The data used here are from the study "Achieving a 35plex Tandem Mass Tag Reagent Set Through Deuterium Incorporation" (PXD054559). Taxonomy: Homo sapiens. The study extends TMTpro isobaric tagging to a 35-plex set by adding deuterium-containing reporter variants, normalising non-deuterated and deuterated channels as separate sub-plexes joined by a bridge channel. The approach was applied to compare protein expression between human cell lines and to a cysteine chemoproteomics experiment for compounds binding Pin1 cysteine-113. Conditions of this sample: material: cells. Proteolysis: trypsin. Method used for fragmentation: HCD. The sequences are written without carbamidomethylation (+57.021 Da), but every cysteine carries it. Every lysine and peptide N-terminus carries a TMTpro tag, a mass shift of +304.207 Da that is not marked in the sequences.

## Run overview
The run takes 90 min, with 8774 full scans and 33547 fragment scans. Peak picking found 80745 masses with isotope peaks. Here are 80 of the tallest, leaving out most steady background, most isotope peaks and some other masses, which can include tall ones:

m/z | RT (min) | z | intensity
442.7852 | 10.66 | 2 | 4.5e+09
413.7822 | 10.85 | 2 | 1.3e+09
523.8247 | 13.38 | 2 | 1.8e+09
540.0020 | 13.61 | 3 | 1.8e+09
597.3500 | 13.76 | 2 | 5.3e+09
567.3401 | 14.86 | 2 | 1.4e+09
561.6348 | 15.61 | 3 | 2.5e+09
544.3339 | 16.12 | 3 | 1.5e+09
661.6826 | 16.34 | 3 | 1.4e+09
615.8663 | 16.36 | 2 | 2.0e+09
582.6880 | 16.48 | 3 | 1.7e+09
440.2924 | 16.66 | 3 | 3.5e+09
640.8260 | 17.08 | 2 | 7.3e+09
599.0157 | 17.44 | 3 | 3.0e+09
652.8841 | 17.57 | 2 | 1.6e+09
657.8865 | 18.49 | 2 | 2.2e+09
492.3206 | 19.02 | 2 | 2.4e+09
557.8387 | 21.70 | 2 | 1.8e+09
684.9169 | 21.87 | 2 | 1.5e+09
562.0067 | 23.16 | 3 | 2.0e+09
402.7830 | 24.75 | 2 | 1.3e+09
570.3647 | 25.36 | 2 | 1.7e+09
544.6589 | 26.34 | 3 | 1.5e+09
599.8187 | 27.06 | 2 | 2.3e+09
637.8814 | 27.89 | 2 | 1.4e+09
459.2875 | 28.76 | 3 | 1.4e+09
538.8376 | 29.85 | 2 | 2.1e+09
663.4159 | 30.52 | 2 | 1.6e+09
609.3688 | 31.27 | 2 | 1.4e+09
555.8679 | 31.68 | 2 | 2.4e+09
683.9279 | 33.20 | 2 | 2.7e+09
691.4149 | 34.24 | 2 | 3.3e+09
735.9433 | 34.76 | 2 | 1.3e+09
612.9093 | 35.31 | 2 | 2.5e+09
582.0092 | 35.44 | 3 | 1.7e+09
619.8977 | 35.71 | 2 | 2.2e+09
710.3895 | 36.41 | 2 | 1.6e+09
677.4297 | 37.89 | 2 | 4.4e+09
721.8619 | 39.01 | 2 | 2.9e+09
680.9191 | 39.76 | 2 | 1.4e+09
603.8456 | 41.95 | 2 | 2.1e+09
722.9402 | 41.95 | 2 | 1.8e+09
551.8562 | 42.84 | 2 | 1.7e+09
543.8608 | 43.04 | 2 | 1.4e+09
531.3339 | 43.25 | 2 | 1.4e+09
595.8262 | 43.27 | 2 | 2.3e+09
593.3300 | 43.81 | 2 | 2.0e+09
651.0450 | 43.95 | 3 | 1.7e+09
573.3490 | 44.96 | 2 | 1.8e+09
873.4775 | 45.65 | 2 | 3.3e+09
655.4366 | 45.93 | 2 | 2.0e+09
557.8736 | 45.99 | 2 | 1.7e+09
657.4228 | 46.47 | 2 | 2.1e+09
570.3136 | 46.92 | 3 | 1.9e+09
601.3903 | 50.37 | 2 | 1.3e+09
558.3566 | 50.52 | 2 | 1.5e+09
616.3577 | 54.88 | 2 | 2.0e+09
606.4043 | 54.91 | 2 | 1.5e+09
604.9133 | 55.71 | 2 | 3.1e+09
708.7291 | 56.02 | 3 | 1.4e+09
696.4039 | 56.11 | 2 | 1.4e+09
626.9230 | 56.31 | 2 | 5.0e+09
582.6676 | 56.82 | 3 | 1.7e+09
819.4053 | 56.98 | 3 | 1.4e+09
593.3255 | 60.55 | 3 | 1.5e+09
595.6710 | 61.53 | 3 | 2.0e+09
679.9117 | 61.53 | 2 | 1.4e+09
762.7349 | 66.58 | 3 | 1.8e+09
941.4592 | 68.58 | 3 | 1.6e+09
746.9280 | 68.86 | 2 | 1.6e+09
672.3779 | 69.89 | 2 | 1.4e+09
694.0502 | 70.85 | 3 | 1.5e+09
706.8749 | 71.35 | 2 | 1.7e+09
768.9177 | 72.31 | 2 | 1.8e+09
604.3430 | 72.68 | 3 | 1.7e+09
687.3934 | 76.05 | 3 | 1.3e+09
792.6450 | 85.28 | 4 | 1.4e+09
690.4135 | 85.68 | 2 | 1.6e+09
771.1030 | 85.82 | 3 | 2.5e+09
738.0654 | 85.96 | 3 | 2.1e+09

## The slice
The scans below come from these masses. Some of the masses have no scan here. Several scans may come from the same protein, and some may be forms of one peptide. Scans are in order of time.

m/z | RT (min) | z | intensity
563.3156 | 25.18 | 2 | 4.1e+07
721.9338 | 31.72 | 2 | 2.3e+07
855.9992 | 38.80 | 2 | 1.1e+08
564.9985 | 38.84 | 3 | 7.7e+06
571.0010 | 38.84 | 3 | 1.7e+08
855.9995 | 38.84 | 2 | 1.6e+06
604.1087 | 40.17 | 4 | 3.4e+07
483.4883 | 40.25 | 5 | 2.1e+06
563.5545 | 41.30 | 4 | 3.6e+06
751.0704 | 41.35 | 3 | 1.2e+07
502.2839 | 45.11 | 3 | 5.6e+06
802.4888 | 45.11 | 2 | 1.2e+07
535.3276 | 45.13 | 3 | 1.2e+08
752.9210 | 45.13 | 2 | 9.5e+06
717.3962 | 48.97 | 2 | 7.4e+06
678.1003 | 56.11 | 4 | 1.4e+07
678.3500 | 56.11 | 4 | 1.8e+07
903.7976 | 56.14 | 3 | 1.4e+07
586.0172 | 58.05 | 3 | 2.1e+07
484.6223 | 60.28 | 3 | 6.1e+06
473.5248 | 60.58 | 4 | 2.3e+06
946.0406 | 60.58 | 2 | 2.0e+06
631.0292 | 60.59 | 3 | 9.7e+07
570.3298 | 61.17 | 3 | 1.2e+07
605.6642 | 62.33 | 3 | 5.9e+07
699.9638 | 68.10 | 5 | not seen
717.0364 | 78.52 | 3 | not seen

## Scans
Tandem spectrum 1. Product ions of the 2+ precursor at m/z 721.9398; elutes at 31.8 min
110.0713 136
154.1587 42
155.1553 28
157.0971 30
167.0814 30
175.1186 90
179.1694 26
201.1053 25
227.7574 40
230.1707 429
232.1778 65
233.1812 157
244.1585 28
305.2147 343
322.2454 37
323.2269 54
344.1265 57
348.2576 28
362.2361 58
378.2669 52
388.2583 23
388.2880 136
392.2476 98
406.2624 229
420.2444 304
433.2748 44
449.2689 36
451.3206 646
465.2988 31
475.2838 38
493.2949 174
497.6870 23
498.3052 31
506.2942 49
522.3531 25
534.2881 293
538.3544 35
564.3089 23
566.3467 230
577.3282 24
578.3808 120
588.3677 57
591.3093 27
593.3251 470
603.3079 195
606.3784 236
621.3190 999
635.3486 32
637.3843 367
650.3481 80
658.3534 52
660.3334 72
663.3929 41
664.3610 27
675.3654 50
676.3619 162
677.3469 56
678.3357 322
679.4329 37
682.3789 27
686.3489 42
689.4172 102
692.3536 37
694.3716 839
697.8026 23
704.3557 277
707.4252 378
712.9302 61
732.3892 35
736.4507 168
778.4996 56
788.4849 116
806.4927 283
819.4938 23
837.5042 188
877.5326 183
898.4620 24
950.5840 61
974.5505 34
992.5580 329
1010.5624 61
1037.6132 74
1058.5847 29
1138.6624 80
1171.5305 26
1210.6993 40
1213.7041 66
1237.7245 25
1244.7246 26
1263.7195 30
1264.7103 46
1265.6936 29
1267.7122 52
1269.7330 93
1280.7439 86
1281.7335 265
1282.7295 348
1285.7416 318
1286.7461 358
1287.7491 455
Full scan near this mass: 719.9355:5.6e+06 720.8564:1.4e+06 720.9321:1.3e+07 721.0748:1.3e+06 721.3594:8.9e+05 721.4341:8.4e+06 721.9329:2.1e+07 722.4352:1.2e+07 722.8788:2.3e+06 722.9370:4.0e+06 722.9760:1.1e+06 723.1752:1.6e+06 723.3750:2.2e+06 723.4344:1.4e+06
Match: TSLTVADK
How sure: 99%
From: Kinesin-like protein KIF11 (KIF11, P52732)
Identified fragments:
| m/z | ion |
|---|---|
| 451.3206 | y1 |
| 566.3467 | y2 |
| 637.3843 | y3 |
| 736.4507 | y4 |
| 837.5042 | y5 |
| 950.5840 | y6 |
| 1037.6132 | y7 |
| 406.2624 | b1 |
| 493.2949 | b2 |
| 606.3784 | b3 |
| 707.4252 | b4 |
| 806.4927 | b5 |
| 877.5326 | b6 |
| 992.5580 | b7 |
| 819.4938 | y5-H2O |
| 475.2838 | b2-H2O |
| 588.3677 | b3-H2O |
| 689.4172 | b4-H2O |
| 788.4849 | b5-H2O |
| 974.5505 | b7-H2O |
| 378.2669 | a1 |
| 465.2988 | a2 |
| 578.3808 | a3 |
| 679.4329 | a4 |
| 778.4996 | a5 |
| 712.9302 | parent-H2O²⁺ |
| 305.2147 | intact tag |

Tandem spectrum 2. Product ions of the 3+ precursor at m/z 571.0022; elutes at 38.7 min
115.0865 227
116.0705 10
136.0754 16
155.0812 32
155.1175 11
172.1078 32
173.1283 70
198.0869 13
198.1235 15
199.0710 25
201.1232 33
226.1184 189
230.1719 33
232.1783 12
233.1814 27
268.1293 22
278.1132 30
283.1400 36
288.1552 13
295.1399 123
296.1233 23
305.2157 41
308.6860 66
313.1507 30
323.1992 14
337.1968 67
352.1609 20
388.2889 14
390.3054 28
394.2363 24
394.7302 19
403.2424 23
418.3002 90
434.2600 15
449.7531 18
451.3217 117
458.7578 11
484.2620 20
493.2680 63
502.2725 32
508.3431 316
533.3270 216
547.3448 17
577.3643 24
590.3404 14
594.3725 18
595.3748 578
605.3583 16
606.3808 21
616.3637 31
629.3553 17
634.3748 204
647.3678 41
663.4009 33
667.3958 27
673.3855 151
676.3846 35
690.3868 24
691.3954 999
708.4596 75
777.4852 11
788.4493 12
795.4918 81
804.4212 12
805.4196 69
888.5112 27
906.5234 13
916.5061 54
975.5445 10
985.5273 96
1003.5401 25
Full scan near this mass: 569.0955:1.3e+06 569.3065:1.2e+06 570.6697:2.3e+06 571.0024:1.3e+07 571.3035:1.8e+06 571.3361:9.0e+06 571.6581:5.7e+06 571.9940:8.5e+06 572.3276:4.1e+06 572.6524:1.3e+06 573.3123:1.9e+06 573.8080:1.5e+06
Match: LDTGPQSLSGK
How sure: 99%
From: General transcription factor IIF subunit 1 (GTF2F1, P35269)
Identified fragments:
| m/z | ion |
|---|---|
| 451.3217 | y1 |
| 508.3431 | y2 |
| 595.3748 | y3 |
| 708.4596 | y4 |
| 795.4918 | y5 |
| 418.3002 | b1 |
| 533.3270 | b2 |
| 634.3748 | b3 |
| 691.3954 | b4 |
| 788.4493 | b5 |
| 916.5061 | b6 |
| 1003.5401 | b7 |
| 577.3643 | y3-H2O |
| 777.4852 | y5-H2O |
| 906.5234 | y6-NH3 |
| 616.3637 | b3-H2O |
| 673.3855 | b4-H2O |
| 985.5273 | b7-H2O |
| 390.3054 | a1 |
| 606.3808 | a3 |
| 663.4009 | a4 |
| 888.5112 | a6 |
| 975.5445 | a7 |
| 155.0812 | GP internal |
| 173.1283 | SL-CO internal |
| 198.1235 | PQ-CO internal |
| 201.1232 | SL internal |
| 226.1184 | PQ internal |
| 283.1400 | GPQ internal |
| 288.1552 | SLS internal |
| 295.1399 | PQS-H2O internal |
| 313.1507 | PQS internal |
| 305.2157 | intact tag |

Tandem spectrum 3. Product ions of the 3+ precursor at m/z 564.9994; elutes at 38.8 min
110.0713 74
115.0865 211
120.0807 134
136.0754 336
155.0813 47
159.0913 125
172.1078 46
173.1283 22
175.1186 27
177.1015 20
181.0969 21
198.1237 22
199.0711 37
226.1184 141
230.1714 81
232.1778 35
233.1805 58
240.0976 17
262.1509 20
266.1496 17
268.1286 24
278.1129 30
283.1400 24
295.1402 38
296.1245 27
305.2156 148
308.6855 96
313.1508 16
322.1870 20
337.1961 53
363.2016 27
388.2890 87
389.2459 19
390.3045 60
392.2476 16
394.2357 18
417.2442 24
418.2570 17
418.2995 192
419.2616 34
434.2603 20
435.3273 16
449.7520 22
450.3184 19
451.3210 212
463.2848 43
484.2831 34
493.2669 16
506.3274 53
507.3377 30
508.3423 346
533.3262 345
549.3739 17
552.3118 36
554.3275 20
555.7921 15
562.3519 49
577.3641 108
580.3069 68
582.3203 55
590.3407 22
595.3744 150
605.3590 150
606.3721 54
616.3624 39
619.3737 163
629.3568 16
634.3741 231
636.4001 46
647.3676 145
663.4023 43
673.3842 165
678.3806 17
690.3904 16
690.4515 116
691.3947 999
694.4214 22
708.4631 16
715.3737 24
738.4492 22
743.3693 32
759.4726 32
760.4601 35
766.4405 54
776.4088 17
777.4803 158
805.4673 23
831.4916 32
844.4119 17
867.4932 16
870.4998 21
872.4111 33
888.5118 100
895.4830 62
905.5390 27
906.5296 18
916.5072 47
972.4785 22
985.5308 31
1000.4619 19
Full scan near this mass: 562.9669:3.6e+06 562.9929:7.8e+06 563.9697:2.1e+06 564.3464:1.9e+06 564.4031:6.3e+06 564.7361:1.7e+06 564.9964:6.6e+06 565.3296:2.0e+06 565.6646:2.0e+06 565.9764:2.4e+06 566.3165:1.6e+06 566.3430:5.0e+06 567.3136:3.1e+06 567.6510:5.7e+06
Against scan 2, the neutral mass is about 18.01 Da lighter. The peaks in common include that scan's b2, b3, b4, b6, y1, y2, y3 and y4. Moved by the same mass: scan 2's b7 to 985.5308, y5 to 777.4803.
Match: LDTGPQS[Dehydrated]LSGK
How sure: 90%
From: General transcription factor IIF subunit 1 (GTF2F1, P35269)
Identified fragments:
| m/z | ion |
|---|---|
| 451.3210 | y1 |
| 508.3423 | y2 |
| 595.3744 | y3 |
| 708.4631 | y4 |
| 777.4803 | y5 |
| 389.2459 | y5²⁺ |
| 905.5390 | y6 |
| 418.2995 | b1 |
| 533.3262 | b2 |
| 634.3741 | b3 |
| 691.3947 | b4 |
| 916.5072 | b6 |
| 985.5308 | b7 |
| 577.3641 | y3-H2O |
| 690.4515 | y4-H2O |
| 759.4726 | y5-H2O |
| 760.4601 | y5-NH3 |
| 888.5118 | y6-NH3 |
| 616.3624 | b3-H2O |
| 673.3842 | b4-H2O |
| 390.3045 | a1 |
| 663.4023 | a4 |
| 155.0813 | GP internal |
| 198.1237 | PQ-CO internal |
| 226.1184 | PQ internal |
| 283.1400 | GPQ internal |
| 295.1402 | PQS[Dehydrated] internal |
| 305.2156 | intact tag |

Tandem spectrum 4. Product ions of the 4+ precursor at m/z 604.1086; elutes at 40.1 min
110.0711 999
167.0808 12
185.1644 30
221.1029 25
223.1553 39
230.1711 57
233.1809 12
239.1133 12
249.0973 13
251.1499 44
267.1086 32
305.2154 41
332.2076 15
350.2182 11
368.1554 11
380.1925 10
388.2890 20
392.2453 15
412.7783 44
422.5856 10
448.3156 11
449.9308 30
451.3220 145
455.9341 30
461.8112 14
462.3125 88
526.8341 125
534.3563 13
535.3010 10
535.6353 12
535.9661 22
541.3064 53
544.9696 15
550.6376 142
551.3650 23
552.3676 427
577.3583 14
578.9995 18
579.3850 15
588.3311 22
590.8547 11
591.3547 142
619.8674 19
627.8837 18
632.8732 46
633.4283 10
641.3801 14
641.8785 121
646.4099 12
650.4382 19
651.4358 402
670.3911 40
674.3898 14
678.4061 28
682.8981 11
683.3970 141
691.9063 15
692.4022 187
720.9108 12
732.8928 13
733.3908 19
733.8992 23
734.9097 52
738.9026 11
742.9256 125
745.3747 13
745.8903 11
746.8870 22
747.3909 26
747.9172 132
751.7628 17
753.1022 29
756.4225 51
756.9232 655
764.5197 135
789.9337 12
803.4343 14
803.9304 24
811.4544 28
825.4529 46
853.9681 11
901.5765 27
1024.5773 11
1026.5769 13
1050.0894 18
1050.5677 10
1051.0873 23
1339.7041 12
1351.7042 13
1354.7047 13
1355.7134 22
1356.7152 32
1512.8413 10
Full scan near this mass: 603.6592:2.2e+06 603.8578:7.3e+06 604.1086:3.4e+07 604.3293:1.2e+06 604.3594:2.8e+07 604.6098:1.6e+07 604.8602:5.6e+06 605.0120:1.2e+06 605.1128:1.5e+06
Match: SKVEETTEHLVTK
How sure: 99%
From: Kinesin-like protein KIF11 (KIF11, P52732)
Identified fragments:
| m/z | ion |
|---|---|
| 451.3220 | y1 |
| 552.3676 | y2 |
| 651.4358 | y3 |
| 764.5197 | y4 |
| 901.5765 | y5 |
| 392.2453 | b1 |
| 412.7783 | b2²⁺ |
| 462.3125 | b3²⁺ |
| 526.8341 | b4²⁺ |
| 591.3547 | b5²⁺ |
| 641.8785 | b6²⁺ |
| 692.4022 | b7²⁺ |
| 1512.8413 | b8 |
| 756.9232 | b8²⁺ |
| 825.4529 | b9²⁺ |
| 550.6376 | b9³⁺ |
| 588.3311 | b10³⁺ |
| 534.3563 | y2-H2O |
| 633.4283 | y3-H2O |
| 632.8732 | b6-H2O²⁺ |
| 683.3970 | b7-H2O²⁺ |
| 747.9172 | b8-H2O²⁺ |
| 223.1553 | HL-CO internal |
| 239.1133 | EH-CO internal |
| 249.0973 | EH-H2O internal |
| 251.1499 | HL internal |
| 267.1086 | EH internal |
| 350.2182 | HLV internal |
| 368.1554 | TEH internal |
| 380.1925 | EHL internal |
| 110.0711 | Imm-H |
| 305.2154 | intact tag |

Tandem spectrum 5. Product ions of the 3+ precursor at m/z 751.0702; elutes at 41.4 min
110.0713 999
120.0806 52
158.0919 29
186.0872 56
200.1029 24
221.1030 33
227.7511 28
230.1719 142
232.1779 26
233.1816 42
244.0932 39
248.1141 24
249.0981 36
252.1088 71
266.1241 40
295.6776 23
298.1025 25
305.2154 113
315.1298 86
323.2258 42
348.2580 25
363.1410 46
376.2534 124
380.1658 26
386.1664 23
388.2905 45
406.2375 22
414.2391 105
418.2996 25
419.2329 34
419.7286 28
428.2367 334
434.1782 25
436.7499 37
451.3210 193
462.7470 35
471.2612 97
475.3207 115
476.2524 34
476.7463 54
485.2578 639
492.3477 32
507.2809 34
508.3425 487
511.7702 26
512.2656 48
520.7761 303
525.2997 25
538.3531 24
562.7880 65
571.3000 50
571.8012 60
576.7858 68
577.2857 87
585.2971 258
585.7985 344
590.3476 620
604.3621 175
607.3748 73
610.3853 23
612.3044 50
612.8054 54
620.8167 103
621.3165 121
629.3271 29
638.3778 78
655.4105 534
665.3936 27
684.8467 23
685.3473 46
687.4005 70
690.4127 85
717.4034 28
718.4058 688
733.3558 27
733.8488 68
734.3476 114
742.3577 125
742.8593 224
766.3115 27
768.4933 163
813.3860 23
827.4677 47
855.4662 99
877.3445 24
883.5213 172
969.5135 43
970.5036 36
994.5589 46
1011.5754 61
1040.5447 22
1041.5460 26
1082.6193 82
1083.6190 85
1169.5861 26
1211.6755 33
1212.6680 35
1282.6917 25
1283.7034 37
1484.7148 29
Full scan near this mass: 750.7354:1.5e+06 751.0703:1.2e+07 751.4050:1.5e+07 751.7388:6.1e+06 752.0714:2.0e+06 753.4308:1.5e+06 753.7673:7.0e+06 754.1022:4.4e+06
Match: AVDQHNAEAQDIFGK
How sure: 99%
From: Kinesin-like protein KIF11 (KIF11, P52732)
Identified fragments:
| m/z | ion |
|---|---|
| 451.3210 | y1 |
| 508.3425 | y2 |
| 655.4105 | y3 |
| 768.4933 | y4 |
| 883.5213 | y5 |
| 1011.5754 | y6 |
| 1082.6193 | y7 |
| 1282.6917 | y9 |
| 376.2534 | b1 |
| 475.3207 | b2 |
| 590.3476 | b3 |
| 718.4058 | b4 |
| 855.4662 | b5 |
| 428.2367 | b5²⁺ |
| 969.5135 | b6 |
| 485.2578 | b6²⁺ |
| 1040.5447 | b7 |
| 520.7761 | b7²⁺ |
| 1169.5861 | b8 |
| 585.2971 | b8²⁺ |
| 620.8167 | b9²⁺ |
| 684.8467 | b10²⁺ |
| 742.3577 | b11²⁺ |
| 638.3778 | y3-NH3 |
| 994.5589 | y6-NH3 |
| 419.2329 | b5-H2O²⁺ |
| 476.2524 | b6-H2O²⁺ |
| 476.7463 | b6-NH3²⁺ |
| 511.7702 | b7-H2O²⁺ |
| 512.2656 | b7-NH3²⁺ |
| 576.7858 | b8-NH3²⁺ |
| 612.3044 | b9-NH3²⁺ |
| 733.3558 | b11-H2O²⁺ |
| 733.8488 | b11-NH3²⁺ |
| 348.2580 | a1 |
| 690.4127 | a4 |
| 827.4677 | a5 |
| 158.0919 | NA-CO internal |
| 186.0872 | NA internal |
| 200.1029 | AQ internal |
| 244.0932 | DQ internal |
| 252.1088 | HN internal |
| 266.1241 | QH internal |
| 315.1298 | NAE internal |
| 380.1658 | QHN internal |
| 386.1664 | NAEA internal |
| 110.0713 | Imm-H |
| 120.0806 | Imm-F |
| 305.2154 | intact tag |
| 577.2857 | b8-NH3²⁺ isotope |
| 585.7985 | b8²⁺ isotope |
| 612.8054 | b9-NH3²⁺ isotope |
| 621.3165 | b9²⁺ isotope |
| 734.3476 | b11-NH3²⁺ isotope |
| 742.8593 | b11²⁺ isotope |
| 1041.5460 | b7 isotope |
| 1083.6190 | y7 isotope |
| 1283.7034 | y9 isotope |

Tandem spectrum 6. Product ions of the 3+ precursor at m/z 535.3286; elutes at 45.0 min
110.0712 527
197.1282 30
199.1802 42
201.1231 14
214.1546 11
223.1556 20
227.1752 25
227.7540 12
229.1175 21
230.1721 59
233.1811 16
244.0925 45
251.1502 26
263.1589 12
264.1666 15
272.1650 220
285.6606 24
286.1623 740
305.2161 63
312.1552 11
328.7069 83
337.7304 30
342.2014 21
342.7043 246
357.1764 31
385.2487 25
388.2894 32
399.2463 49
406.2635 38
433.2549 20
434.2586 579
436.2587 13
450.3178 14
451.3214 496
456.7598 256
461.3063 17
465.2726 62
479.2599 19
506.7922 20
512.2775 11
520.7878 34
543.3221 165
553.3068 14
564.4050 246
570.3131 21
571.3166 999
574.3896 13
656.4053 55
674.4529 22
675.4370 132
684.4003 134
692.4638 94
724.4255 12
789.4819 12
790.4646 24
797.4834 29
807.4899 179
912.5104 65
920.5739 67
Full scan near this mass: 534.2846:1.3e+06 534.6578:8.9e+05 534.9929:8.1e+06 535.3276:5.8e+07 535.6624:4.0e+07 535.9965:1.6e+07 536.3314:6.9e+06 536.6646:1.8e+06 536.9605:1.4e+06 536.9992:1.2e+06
Match: EHLLDQLK
How sure: 99%
From: Kinesin-like protein KIF11 (KIF11, P52732)
Identified fragments:
| m/z | ion |
|---|---|
| 451.3214 | y1 |
| 564.4050 | y2 |
| 692.4638 | y3 |
| 807.4899 | y4 |
| 920.5739 | y5 |
| 434.2586 | b1 |
| 571.3166 | b2 |
| 286.1623 | b2²⁺ |
| 684.4003 | b3 |
| 342.7043 | b3²⁺ |
| 797.4834 | b4 |
| 399.2463 | b4²⁺ |
| 912.5104 | b5 |
| 456.7598 | b5²⁺ |
| 520.7878 | b6²⁺ |
| 674.4529 | y3-H2O |
| 675.4370 | y3-NH3 |
| 789.4819 | y4-H2O |
| 790.4646 | y4-NH3 |
| 553.3068 | b2-H2O |
| 512.2775 | b6-NH3²⁺ |
| 406.2635 | a1 |
| 543.3221 | a2 |
| 656.4053 | a3 |
| 199.1802 | LL-CO internal |
| 201.1231 | LD-CO internal |
| 223.1556 | HL-CO internal |
| 227.1752 | LL internal |
| 229.1175 | LD internal |
| 244.0925 | DQ internal |
| 251.1502 | HL internal |
| 342.2014 | LLD internal |
| 357.1764 | LDQ internal |
| 479.2599 | HLLD internal |
| 110.0712 | Imm-H |
| 305.2161 | intact tag |

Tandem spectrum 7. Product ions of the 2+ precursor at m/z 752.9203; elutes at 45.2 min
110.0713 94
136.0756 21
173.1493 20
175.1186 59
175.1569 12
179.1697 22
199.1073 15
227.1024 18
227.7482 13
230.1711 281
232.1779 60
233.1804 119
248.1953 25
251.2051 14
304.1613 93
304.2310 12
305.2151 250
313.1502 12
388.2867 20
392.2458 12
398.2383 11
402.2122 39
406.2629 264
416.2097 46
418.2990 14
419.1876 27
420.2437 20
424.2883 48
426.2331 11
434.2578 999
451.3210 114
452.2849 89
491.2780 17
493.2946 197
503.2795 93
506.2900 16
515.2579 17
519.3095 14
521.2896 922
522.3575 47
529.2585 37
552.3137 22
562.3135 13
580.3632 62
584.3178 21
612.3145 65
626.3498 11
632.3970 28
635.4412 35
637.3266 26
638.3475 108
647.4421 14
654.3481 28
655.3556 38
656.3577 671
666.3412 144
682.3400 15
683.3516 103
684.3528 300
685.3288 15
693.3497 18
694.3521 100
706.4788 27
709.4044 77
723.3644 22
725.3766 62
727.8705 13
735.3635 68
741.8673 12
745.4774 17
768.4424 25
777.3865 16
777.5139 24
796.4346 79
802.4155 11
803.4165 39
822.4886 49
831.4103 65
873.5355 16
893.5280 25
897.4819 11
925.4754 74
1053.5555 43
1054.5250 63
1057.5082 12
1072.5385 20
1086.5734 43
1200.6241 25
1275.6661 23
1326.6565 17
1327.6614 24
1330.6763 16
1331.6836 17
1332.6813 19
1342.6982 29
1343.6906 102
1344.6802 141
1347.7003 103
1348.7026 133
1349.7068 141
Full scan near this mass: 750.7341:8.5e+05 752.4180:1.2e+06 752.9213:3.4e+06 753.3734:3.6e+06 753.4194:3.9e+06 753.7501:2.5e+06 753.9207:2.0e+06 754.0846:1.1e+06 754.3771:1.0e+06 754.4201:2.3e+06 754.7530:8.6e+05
Match: FCALEEK
How sure: 90%
From: Kinesin-like protein KIF11 (KIF11, P52732)
Identified fragments:
| m/z | ion |
|---|---|
| 451.3210 | y1 |
| 580.3632 | y2 |
| 709.4044 | y3 |
| 822.4886 | y4 |
| 893.5280 | y5 |
| 1053.5555 | y6 |
| 452.2849 | b1 |
| 612.3145 | b2 |
| 683.3516 | b3 |
| 796.4346 | b4 |
| 925.4754 | b5 |
| 1054.5250 | b6 |
| 424.2883 | a1 |
| 584.3178 | a2 |
| 655.3556 | a3 |
| 768.4424 | a4 |
| 897.4819 | a5 |
| 305.2151 | intact tag |
Likely co-fragmented peptide: SNMGHPEPASGLAALAK, charge 3, m/z 753.75; its peaks: b2 506.2900, y2 522.3575, y3 635.4412, b3 637.3266, b4 694.3521, y4 706.4788, y5 777.5139, b5 831.4103, b7 1057.5082

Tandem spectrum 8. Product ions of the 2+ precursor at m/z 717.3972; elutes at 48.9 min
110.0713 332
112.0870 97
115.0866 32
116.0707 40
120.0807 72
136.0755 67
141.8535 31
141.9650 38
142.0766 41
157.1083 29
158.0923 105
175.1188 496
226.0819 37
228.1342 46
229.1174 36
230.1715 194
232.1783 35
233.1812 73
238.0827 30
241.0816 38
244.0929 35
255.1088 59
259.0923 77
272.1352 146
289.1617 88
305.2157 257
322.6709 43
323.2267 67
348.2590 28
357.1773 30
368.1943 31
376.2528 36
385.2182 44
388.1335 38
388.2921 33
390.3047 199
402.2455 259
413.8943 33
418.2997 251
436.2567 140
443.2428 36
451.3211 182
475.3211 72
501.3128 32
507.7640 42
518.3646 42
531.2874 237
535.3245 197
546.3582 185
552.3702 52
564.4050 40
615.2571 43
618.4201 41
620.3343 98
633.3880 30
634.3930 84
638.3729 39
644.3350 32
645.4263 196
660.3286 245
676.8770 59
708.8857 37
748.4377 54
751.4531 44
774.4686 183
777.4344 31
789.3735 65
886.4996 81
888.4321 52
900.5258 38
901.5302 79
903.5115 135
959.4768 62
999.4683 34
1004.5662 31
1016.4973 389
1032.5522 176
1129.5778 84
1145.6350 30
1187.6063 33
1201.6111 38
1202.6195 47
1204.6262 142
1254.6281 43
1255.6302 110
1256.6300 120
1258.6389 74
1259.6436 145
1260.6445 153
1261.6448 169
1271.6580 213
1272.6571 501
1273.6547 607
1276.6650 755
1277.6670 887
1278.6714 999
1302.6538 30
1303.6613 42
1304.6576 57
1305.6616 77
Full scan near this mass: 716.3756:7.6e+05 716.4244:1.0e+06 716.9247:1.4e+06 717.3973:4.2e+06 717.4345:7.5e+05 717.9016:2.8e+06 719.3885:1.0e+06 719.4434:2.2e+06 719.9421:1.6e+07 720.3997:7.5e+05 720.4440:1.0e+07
Match: IGAVEEELNR
How sure: 99%
From: Kinesin-like protein KIF11 (KIF11, P52732)
Identified fragments:
| m/z | ion |
|---|---|
| 175.1188 | y1 |
| 289.1617 | y2 |
| 402.2455 | y3 |
| 531.2874 | y4 |
| 660.3286 | y5 |
| 789.3735 | y6 |
| 888.4321 | y7 |
| 959.4768 | y8 |
| 1016.4973 | y9 |
| 418.2997 | b1 |
| 475.3211 | b2 |
| 546.3582 | b3 |
| 645.4263 | b4 |
| 774.4686 | b5 |
| 903.5115 | b6 |
| 1032.5522 | b7 |
| 1145.6350 | b8 |
| 157.1083 | y1-H2O |
| 158.0923 | y1-NH3 |
| 272.1352 | y2-NH3 |
| 385.2182 | y3-NH3 |
| 999.4683 | y9-NH3 |
| 390.3047 | a1 |
| 518.3646 | a3 |
| 708.8857 | parent-NH3²⁺ |
| 228.1342 | GAV internal |
| 357.1773 | ELN internal |
| 388.1335 | EEE internal |
| 112.0870 | Imm-R-NH3 |
| 305.2157 | intact tag |

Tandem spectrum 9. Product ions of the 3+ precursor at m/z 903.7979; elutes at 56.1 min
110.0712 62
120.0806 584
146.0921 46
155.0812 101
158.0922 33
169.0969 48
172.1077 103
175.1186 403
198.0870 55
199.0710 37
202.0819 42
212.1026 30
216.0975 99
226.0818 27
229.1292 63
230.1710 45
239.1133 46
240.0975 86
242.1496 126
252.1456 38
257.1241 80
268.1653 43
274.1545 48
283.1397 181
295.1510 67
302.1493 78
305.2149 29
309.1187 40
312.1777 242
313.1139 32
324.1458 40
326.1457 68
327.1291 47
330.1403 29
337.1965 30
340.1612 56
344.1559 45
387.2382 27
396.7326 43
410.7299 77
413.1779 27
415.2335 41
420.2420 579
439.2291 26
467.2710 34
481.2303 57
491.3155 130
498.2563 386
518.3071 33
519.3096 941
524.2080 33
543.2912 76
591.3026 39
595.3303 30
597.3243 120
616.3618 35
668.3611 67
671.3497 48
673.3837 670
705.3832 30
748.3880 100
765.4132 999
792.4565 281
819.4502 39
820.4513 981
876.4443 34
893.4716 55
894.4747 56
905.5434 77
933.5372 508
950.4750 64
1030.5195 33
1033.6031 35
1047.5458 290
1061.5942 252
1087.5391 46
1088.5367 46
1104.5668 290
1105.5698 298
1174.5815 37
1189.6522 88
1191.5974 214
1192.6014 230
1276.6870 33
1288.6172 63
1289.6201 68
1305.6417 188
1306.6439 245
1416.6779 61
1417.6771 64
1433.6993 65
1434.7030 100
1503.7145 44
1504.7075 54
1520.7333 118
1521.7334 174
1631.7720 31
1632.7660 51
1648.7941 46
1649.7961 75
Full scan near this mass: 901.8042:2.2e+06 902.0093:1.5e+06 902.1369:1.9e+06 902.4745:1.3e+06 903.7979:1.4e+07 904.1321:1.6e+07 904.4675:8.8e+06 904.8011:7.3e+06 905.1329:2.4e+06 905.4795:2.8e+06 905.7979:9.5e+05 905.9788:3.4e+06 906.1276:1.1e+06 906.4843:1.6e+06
Match: DVPGFLQQSQNSGPGQPAVWHR
How sure: 99%
From: 26S proteasome non-ATPase regulatory subunit 13 (PSMD13, Q9UNM6)
Identified fragments:
| m/z | ion |
|---|---|
| 175.1186 | y1 |
| 312.1777 | y2 |
| 498.2563 | y3 |
| 597.3243 | y4 |
| 668.3611 | y5 |
| 765.4132 | y6 |
| 893.4716 | y7 |
| 1047.5458 | y9 |
| 1104.5668 | y10 |
| 1191.5974 | y11 |
| 1305.6417 | y12 |
| 1433.6993 | y13 |
| 1520.7333 | y14 |
| 1648.7941 | y15 |
| 420.2420 | b1 |
| 519.3096 | b2 |
| 616.3618 | b3 |
| 673.3837 | b4 |
| 820.4513 | b5 |
| 933.5372 | b6 |
| 1061.5942 | b7 |
| 1189.6522 | b8 |
| 1276.6870 | b9 |
| 158.0922 | y1-NH3 |
| 295.1510 | y2-NH3 |
| 481.2303 | y3-NH3 |
| 748.3880 | y6-NH3 |
| 876.4443 | y7-NH3 |
| 1030.5195 | y9-NH3 |
| 1087.5391 | y10-NH3 |
| 1174.5815 | y11-NH3 |
| 1288.6172 | y12-NH3 |
| 1416.6779 | y13-NH3 |
| 1503.7145 | y14-NH3 |
| 1631.7720 | y15-NH3 |
| 491.3155 | a2 |
| 792.4565 | a5 |
| 905.5434 | a6 |
| 1033.6031 | a7 |
| 155.0812 | PG internal |
| 169.0969 | PA internal |
| 198.0870 | QS-H2O internal |
| 202.0819 | NS internal |
| 212.1026 | GPG internal |
| 216.0975 | QS internal |
| 229.1292 | QQ-CO internal |
| 242.1496 | LQ internal |
| 257.1241 | QQ internal |
| 268.1653 | PAV internal |
| 283.1397 | PGQ internal |
| 302.1493 | PGF internal |
| 324.1458 | WH internal |
| 326.1457 | QQS-H2O internal |
| 330.1403 | SQN internal |
| 340.1612 | GPGQ internal |
| 344.1559 | QQS internal |
| 415.2335 | PGFL internal |
| 543.2912 | PGFLQ internal |
| 591.3026 | PAVWH internal |
| 671.3497 | PGFLQQ internal |
| 110.0712 | Imm-H |
| 120.0806 | Imm-F |
| 305.2149 | intact tag |
| 894.4747 | y7 isotope |
| 1088.5367 | y10-NH3 isotope |
| 1105.5698 | y10 isotope |
| 1192.6014 | y11 isotope |
| 1289.6201 | y12-NH3 isotope |
| 1306.6439 | y12 isotope |
| 1417.6771 | y13-NH3 isotope |
| 1434.7030 | y13 isotope |
| 1504.7075 | y14-NH3 isotope |
| 1521.7334 | y14 isotope |
| 1632.7660 | y15-NH3 isotope |
| 1649.7961 | y15 isotope |

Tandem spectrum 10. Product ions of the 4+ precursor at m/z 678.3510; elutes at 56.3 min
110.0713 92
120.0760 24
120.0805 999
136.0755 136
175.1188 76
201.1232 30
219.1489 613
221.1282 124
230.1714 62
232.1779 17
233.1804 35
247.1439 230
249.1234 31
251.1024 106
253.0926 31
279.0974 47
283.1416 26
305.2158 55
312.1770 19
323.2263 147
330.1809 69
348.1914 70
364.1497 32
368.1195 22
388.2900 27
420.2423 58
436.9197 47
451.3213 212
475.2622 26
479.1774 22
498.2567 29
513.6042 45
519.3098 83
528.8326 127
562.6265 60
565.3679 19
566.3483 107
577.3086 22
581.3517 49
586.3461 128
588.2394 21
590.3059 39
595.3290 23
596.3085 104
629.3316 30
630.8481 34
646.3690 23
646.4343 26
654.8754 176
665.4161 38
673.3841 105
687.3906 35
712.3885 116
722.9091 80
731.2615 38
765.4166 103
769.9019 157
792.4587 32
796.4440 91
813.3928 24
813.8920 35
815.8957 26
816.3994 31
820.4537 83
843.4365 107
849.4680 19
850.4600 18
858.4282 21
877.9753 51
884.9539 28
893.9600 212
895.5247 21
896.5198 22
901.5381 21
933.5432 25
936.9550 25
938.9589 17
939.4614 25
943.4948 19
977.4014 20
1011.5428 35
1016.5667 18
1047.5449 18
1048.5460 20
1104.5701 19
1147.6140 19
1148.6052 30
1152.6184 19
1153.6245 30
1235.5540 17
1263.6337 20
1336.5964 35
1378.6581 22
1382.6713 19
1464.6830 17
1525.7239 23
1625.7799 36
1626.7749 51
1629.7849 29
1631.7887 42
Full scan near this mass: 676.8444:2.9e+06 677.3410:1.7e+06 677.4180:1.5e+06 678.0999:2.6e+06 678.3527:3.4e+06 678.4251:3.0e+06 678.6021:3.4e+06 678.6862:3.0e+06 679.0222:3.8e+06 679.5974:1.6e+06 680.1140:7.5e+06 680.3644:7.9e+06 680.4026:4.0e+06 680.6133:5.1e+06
Match: DVPGFLQQSQNSGPGQPAVWHR at M+1
How sure: 90%
From: 26S proteasome non-ATPase regulatory subunit 13 (PSMD13, Q9UNM6)
Identified fragments:
| m/z | ion |
|---|---|
| 175.1188 | y1 |
| 312.1770 | y2 |
| 498.2567 | y3 |
| 765.4166 | y6 |
| 1047.5449 | y9 |
| 1104.5701 | y10 |
| 596.3085 | y11²⁺ |
| 420.2423 | b1 |
| 519.3098 | b2 |
| 673.3841 | b4 |
| 820.4537 | b5 |
| 933.5432 | b6 |
| 815.8957 | y15-H2O²⁺ |
| 936.9550 | y17-NH3²⁺ |
| 792.4587 | a5 |
| 283.1416 | PGQ internal |
| 110.0713 | Imm-H |
| 120.0805 | Imm-F |
| 305.2158 | intact tag |
| 816.3994 | y15-H2O²⁺ isotope |
| 1048.5460 | y9 isotope |

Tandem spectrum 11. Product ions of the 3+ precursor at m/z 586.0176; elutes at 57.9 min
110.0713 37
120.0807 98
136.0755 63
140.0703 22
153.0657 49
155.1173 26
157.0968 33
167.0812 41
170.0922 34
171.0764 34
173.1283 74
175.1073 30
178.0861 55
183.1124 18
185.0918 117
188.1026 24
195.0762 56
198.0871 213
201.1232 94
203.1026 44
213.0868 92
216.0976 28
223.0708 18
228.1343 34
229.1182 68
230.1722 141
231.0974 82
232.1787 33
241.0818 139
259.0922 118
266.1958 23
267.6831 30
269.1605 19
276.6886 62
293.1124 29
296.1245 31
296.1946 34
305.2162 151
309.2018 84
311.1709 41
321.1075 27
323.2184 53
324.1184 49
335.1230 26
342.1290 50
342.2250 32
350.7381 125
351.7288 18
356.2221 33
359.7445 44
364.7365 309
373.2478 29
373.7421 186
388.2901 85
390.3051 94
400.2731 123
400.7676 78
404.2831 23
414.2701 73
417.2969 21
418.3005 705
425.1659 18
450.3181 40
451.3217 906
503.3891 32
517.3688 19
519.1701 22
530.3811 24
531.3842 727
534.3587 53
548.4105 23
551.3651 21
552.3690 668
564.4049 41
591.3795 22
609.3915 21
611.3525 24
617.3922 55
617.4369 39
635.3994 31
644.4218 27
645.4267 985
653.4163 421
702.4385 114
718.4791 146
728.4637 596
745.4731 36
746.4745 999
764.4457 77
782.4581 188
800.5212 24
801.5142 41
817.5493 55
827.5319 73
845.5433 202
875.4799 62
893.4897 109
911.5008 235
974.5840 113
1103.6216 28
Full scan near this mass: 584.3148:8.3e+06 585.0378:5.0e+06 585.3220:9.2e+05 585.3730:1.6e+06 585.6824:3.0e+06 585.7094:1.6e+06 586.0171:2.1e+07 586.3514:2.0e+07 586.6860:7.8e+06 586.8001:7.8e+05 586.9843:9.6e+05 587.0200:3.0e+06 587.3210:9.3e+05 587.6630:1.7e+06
Match: LLNTVEETTK
How sure: 99%
From: Kinesin-like protein KIF11 (KIF11, P52732)
Identified fragments:
| m/z | ion |
|---|---|
| 451.3217 | y1 |
| 552.3690 | y2 |
| 276.6886 | y2²⁺ |
| 653.4163 | y3 |
| 782.4581 | y4 |
| 911.5008 | y5 |
| 418.3005 | b1 |
| 531.3842 | b2 |
| 645.4267 | b3 |
| 746.4745 | b4 |
| 845.5433 | b5 |
| 974.5840 | b6 |
| 1103.6216 | b7 |
| 534.3587 | y2-H2O |
| 267.6831 | y2-H2O²⁺ |
| 635.3994 | y3-H2O |
| 764.4457 | y4-H2O |
| 893.4897 | y5-H2O |
| 728.4637 | b4-H2O |
| 827.5319 | b5-H2O |
| 390.3051 | a1 |
| 503.3891 | a2 |
| 617.4369 | a3 |
| 718.4791 | a4 |
| 817.5493 | a5 |
| 173.1283 | TV-CO internal |
| 175.1073 | TT-CO internal |
| 183.1124 | TV-H2O internal |
| 185.0918 | TT-H2O internal |
| 188.1026 | NT-CO internal |
| 198.0871 | NT-H2O internal |
| 201.1232 | TV internal |
| 203.1026 | TT internal |
| 213.0868 | ET-H2O internal |
| 216.0976 | NT internal |
| 228.1343 | LN internal |
| 229.1182 | VE internal |
| 231.0974 | ET internal |
| 241.0818 | EE-H2O internal |
| 259.0922 | EE internal |
| 305.2162 | intact tag |

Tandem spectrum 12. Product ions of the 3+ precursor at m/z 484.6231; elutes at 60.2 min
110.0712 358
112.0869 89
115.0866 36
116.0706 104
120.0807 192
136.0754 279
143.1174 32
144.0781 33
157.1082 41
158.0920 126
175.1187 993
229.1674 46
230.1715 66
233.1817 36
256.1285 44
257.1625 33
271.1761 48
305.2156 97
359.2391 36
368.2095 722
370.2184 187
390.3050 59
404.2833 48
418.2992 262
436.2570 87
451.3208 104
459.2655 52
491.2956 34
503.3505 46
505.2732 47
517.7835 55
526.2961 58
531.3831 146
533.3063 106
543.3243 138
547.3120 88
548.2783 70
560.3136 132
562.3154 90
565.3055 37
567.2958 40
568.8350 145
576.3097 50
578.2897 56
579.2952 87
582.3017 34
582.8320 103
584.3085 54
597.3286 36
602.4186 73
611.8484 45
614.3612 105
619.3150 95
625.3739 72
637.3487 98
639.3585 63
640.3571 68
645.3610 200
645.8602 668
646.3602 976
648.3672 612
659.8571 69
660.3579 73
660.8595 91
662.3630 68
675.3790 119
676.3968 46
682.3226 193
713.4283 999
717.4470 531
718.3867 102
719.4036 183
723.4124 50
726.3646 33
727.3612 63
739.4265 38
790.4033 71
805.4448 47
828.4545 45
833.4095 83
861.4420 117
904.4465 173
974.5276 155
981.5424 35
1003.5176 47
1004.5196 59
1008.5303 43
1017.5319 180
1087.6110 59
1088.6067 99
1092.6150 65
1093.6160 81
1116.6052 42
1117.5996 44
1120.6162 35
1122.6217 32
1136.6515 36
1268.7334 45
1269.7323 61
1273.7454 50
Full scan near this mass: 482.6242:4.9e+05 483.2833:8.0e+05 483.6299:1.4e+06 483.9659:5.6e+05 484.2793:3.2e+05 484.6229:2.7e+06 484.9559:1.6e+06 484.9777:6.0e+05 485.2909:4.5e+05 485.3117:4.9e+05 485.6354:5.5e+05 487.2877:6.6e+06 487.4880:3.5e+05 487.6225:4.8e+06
Match: LIADVAPSAIR with a sodium ion in place of a proton (+21.982 Da) (unlocalised)
How sure: 90%
From: Flap endonuclease 1 (FEN1, P39748)
Identified fragments:
| m/z | ion |
|---|---|
| 175.1187 | y1 |
| 359.2391 | y3 |
| 543.3243 | y5 |
| 614.3612 | y6 |
| 713.4283 | y7 |
| 517.7835 | y10²⁺ |
| 418.2992 | b1 |
| 531.3831 | b2 |
| 602.4186 | b3 |
| 739.4265 | b4 |
| 1093.6160 | b8 |
| 157.1082 | y1-H2O |
| 158.0920 | y1-NH3 |
| 271.1761 | y2-NH3 |
| 526.2961 | y5-NH3 |
| 597.3286 | y6-NH3 |
| 833.4095 | y8-NH3 |
| 904.4465 | y9-NH3 |
| 1017.5319 | y10-NH3 |
| 390.3050 | a1 |
| 256.1285 | APS internal |
| 112.0869 | Imm-R-NH3 |
| 305.2156 | intact tag |

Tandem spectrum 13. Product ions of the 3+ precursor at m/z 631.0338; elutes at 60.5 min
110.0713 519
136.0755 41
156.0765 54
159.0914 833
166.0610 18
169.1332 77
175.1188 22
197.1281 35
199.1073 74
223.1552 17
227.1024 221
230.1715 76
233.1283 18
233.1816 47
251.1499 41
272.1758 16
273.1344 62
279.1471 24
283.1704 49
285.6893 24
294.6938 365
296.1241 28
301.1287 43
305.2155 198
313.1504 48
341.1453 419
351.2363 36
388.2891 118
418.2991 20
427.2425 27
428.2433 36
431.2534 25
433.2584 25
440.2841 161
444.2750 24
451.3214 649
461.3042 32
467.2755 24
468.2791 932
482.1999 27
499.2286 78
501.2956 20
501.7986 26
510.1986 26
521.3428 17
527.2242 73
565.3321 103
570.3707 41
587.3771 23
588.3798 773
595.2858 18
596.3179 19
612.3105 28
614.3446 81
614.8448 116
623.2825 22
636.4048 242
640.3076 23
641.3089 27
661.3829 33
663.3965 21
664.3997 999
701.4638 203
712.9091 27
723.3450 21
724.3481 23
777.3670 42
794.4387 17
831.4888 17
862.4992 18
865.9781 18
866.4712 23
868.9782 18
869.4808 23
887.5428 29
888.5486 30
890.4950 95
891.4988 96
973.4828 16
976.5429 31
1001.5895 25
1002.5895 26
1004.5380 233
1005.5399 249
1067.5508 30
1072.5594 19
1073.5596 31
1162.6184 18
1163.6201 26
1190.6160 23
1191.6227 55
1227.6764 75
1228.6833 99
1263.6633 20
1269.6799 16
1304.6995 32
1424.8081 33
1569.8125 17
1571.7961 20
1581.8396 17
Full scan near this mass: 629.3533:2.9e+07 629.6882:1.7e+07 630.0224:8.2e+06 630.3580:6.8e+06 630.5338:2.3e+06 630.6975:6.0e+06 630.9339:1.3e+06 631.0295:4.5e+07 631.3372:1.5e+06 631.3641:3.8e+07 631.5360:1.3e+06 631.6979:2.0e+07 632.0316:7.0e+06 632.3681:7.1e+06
Match: YPVPENWLHK
How sure: 90%
From: Flap endonuclease 1 (FEN1, P39748)
Identified fragments:
| m/z | ion |
|---|---|
| 451.3214 | y1 |
| 588.3798 | y2 |
| 294.6938 | y2²⁺ |
| 701.4638 | y3 |
| 351.2363 | y3²⁺ |
| 887.5428 | y4 |
| 444.2750 | y4²⁺ |
| 1001.5895 | y5 |
| 501.2956 | y5²⁺ |
| 1227.6764 | y7 |
| 614.3446 | y7²⁺ |
| 468.2791 | b1 |
| 565.3321 | b2 |
| 664.3997 | b3 |
| 890.4950 | b5 |
| 1004.5380 | b6 |
| 1190.6160 | b7 |
| 570.3707 | y2-H2O |
| 440.2841 | a1 |
| 636.4048 | a3 |
| 862.4992 | a5 |
| 976.5429 | a6 |
| 1162.6184 | a7 |
| 169.1332 | PV-CO internal |
| 197.1281 | PV internal |
| 199.1073 | PE-CO internal |
| 223.1552 | LH-CO internal |
| 227.1024 | PE internal |
| 251.1499 | LH internal |
| 273.1344 | NW-CO internal |
| 301.1287 | NW internal |
| 341.1453 | PEN internal |
| 527.2242 | PENW internal |
| 640.3076 | PENWL internal |
| 723.3450 | PVPENW internal |
| 777.3670 | PENWLH internal |
| 110.0713 | Imm-H |
| 136.0755 | Imm-Y |
| 159.0914 | Imm-W |
| 305.2155 | intact tag |
| 614.8448 | y7²⁺ isotope |
| 888.5486 | y4 isotope |
| 891.4988 | b5 isotope |
| 1002.5895 | y5 isotope |
| 1005.5399 | b6 isotope |
| 1228.6833 | y7 isotope |

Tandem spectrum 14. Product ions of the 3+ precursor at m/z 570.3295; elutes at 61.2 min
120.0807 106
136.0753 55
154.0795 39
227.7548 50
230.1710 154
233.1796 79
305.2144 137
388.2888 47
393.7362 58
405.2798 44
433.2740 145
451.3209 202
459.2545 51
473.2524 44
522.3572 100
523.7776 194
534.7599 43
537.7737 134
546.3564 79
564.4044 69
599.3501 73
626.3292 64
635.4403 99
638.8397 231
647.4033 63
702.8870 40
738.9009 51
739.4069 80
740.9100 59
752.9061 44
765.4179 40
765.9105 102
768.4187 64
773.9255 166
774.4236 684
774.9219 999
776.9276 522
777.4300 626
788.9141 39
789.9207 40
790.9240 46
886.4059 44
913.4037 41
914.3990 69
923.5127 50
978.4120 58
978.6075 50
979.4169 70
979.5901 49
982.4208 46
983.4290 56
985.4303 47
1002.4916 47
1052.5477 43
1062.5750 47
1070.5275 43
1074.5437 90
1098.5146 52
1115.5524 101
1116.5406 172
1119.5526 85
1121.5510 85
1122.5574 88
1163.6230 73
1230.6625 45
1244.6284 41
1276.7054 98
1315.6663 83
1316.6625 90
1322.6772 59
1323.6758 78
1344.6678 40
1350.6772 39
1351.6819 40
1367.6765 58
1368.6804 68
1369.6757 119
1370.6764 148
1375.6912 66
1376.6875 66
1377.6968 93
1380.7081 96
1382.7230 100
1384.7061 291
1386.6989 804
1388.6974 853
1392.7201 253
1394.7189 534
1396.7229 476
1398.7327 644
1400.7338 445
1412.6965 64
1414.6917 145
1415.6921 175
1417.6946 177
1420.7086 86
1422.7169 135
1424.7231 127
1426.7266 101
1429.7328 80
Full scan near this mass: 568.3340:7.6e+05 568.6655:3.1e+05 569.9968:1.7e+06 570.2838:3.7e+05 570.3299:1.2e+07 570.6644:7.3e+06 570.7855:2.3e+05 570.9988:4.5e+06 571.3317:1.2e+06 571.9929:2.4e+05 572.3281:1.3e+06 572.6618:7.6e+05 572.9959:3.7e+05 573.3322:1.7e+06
Match: QLTFEEIAK plus a sodium ion in place of a proton (+21.982 Da), site not determined
How sure: 40%
From: 26S proteasome non-ATPase regulatory subunit 13 (PSMD13, Q9UNM6), if the peptide is right
Identified fragments:
| m/z | ion |
|---|---|
| 451.3209 | y1 |
| 522.3572 | y2 |
| 635.4403 | y3 |
| 393.7362 | y4²⁺ |
| 1062.5750 | y6 |
| 1163.6230 | y7 |
| 1276.7054 | y8 |
| 433.2740 | b1 |
| 546.3564 | b2 |
| 647.4033 | b3 |
| 923.5127 | b5 |
| 1074.5437 | b6 |
| 405.2798 | a1 |
| 120.0807 | Imm-F |
| 305.2144 | intact tag |

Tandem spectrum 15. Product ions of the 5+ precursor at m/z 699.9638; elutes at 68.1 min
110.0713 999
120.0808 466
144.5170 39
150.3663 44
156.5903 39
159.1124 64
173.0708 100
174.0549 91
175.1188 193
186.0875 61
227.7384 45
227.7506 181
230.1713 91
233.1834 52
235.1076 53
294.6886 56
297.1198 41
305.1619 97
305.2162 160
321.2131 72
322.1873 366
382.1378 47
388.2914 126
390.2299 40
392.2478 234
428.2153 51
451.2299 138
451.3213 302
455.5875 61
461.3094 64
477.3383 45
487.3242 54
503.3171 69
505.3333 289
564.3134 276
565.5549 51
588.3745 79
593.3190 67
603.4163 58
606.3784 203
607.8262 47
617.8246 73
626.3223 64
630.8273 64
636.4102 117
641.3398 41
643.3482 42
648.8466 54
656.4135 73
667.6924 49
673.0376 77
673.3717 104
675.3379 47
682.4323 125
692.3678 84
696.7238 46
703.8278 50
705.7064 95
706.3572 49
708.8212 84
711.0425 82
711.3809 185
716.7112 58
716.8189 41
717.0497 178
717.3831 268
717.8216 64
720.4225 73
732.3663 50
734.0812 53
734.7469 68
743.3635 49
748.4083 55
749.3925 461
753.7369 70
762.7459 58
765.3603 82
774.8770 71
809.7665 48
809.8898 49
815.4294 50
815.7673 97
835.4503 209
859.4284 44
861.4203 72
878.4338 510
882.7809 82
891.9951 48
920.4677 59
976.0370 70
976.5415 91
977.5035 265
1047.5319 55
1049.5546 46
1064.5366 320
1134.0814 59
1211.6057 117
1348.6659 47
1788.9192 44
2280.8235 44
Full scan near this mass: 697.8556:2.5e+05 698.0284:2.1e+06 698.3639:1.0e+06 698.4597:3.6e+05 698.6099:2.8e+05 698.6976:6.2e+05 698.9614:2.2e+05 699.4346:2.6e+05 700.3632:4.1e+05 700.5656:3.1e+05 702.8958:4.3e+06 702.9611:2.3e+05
Match: N[Deamidated]LTNDWEDHLAVKHFSVEGQLEFR at M+2
How sure: 50%
Other candidates: NLTN[Deamidated]DWEDHLAVKHFSVEGQLEFR at M+2 (confidence 35%)
From: Heat shock protein HSP 90-alpha A2 (HSP90AA2P, Q14568)
Identified fragments, taking the likeliest candidate:
| m/z | ion |
|---|---|
| 175.1188 | y1 |
| 322.1873 | y2 |
| 451.2299 | y3 |
| 564.3134 | y4 |
| 692.3678 | y5 |
| 749.3925 | y6 |
| 878.4338 | y7 |
| 977.5035 | y8 |
| 1064.5366 | y9 |
| 1211.6057 | y10 |
| 1348.6659 | y11 |
| 976.0370 | y14²⁺ |
| 815.7673 | y18³⁺ |
| 748.4083 | b4 |
| 305.1619 | y2-NH3 |
| 732.3663 | y6-NH3 |
| 392.2478 | a1 |
| 505.3333 | a2 |
| 606.3784 | a3 |
| 720.4225 | a4 |
| 186.0875 | GQ internal |
| 235.1076 | FS internal |
| 382.1378 | EDH internal |
| 428.2153 | EGQL internal |
| 603.4163 | AVK internal |
| 110.0713 | Imm-H |
| 120.0808 | Imm-F |
| 305.2162 | intact tag |
| 976.5415 | y14²⁺ isotope |

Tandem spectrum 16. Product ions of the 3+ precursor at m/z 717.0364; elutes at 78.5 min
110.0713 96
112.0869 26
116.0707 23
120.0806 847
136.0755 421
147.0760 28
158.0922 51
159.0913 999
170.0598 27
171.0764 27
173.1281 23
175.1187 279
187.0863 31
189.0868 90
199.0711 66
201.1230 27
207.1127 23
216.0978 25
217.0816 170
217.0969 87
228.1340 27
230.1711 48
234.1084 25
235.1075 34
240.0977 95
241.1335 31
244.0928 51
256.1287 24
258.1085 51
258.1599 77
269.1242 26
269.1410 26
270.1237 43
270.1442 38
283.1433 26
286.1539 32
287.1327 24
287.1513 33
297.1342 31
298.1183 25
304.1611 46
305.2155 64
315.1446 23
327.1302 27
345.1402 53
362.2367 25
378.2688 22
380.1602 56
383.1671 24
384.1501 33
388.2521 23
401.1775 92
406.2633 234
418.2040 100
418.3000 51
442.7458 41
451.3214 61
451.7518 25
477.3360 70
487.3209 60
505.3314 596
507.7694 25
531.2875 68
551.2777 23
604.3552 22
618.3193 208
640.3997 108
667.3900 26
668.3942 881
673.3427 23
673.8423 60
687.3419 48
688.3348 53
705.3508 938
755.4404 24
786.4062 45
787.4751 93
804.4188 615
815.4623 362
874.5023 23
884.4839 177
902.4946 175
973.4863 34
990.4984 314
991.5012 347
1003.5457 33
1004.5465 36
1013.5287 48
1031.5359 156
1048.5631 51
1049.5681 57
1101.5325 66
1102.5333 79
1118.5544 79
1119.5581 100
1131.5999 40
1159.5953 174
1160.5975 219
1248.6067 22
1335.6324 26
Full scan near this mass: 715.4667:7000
Match: TVYFSEQWVSSLNER
How sure: 99%
From: Kinesin-like protein KIF11 (KIF11, P52732)
Identified fragments:
| m/z | ion |
|---|---|
| 175.1187 | y1 |
| 304.1611 | y2 |
| 418.2040 | y3 |
| 531.2875 | y4 |
| 618.3193 | y5 |
| 705.3508 | y6 |
| 804.4188 | y7 |
| 990.4984 | y8 |
| 1118.5544 | y9 |
| 406.2633 | b1 |
| 505.3314 | b2 |
| 668.3942 | b3 |
| 815.4623 | b4 |
| 902.4946 | b5 |
| 1031.5359 | b6 |
| 1159.5953 | b7 |
| 158.0922 | y1-NH3 |
| 286.1539 | y2-H2O |
| 287.1327 | y2-NH3 |
| 401.1775 | y3-NH3 |
| 687.3419 | y6-H2O |
| 786.4062 | y7-H2O |
| 1101.5325 | y9-NH3 |
| 487.3209 | b2-H2O |
| 884.4839 | b5-H2O |
| 1013.5287 | b6-H2O |
| 378.2688 | a1 |
| 477.3360 | a2 |
| 640.3997 | a3 |
| 874.5023 | a5 |
| 1003.5457 | a6 |
| 1131.5999 | a7 |
| 173.1281 | SL-CO internal |
| 189.0868 | SE-CO internal |
| 199.0711 | SE-H2O internal |
| 201.1230 | SL internal |
| 207.1127 | FS-CO internal |
| 216.0978 | NE-CO internal |
| 217.0816 | SE internal |
| 217.0969 | FS-H2O internal |
| 228.1340 | LN internal |
| 235.1075 | FS internal |
| 240.0977 | EQ-H2O internal |
| 244.0928 | NE internal |
| 258.1085 | EQ internal |
| 287.1513 | QW-CO internal |
| 315.1446 | QW internal |
| 327.1302 | SEQ-H2O internal |
| 345.1402 | SEQ internal |
| 112.0869 | Imm-R-NH3 |
| 120.0806 | Imm-F |
| 136.0755 | Imm-Y |
| 159.0913 | Imm-W |
| 305.2155 | intact tag |
| 991.5012 | y8 isotope |
| 1004.5465 | a6 isotope |
| 1102.5333 | y9-NH3 isotope |
| 1119.5581 | y9 isotope |
| 1160.5975 | b7 isotope |

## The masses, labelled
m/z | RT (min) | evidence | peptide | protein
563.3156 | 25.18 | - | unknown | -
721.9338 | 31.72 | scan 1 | TSLTVADK | KIF11
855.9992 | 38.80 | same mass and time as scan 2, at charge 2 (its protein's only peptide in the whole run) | LDTGPQSLSGK | GTF2F1 (rests on one peptide)
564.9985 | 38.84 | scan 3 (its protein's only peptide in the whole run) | LDTGPQS[Dehydrated]LSGK | GTF2F1 (rests on one peptide)
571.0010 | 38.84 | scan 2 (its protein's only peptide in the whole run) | LDTGPQSLSGK | GTF2F1 (rests on one peptide)
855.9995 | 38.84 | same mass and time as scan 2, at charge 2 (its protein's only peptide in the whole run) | LDTGPQSLSGK | GTF2F1 (rests on one peptide)
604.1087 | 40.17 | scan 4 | SKVEETTEHLVTK | KIF11
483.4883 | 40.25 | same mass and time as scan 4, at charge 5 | SKVEETTEHLVTK | KIF11
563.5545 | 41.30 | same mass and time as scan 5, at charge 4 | AVDQHNAEAQDIFGK | KIF11
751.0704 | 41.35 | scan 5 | AVDQHNAEAQDIFGK | KIF11
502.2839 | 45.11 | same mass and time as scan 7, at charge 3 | FCALEEK | KIF11
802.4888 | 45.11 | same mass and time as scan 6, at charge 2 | EHLLDQLK | KIF11
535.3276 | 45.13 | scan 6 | EHLLDQLK | KIF11
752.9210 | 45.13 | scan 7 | FCALEEK | KIF11
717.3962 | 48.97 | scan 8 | IGAVEEELNR | KIF11
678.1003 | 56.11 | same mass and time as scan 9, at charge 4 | DVPGFLQQSQNSGPGQPAVWHR | PSMD13
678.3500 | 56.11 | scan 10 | DVPGFLQQSQNSGPGQPAVWHR at M+1 | PSMD13
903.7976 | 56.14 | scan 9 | DVPGFLQQSQNSGPGQPAVWHR | PSMD13
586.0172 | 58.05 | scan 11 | LLNTVEETTK | KIF11
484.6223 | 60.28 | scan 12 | LIADVAPSAIR and a sodium ion in place of a proton (+21.982 Da), position not fixed by the fragments | FEN1
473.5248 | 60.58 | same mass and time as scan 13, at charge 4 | YPVPENWLHK | FEN1
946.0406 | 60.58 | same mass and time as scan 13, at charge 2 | YPVPENWLHK | FEN1
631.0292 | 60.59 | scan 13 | YPVPENWLHK | FEN1
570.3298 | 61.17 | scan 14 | QLTFEEIAK with a sodium ion in place of a proton (+21.982 Da); the site is not settled (only a guess) | PSMD13, if the peptide is right
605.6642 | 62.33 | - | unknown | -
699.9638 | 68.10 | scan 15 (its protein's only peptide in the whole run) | N[Deamidated]LTNDWEDHLAVKHFSVEGQLEFR at M+2 (uncertain) | HSP90AA2P (rests on one peptide)
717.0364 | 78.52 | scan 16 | TVYFSEQWVSSLNER | KIF11

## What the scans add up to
- Scans 1, 4, 5, 6, 7, 8, 11 and 16: 8 peptides of Kinesin-like protein KIF11 (KIF11, P52732). These scans cover residues 426-435, 499-508, 522-536, 660-667, 733-739, 826-840, 945-952 and 1033-1045 of its 1056 residues.
- Scans 12 and 13: 2 peptides of Flap endonuclease 1 (FEN1, P39748). These scans cover residues 9-19 and 268-277 of its 380 residues.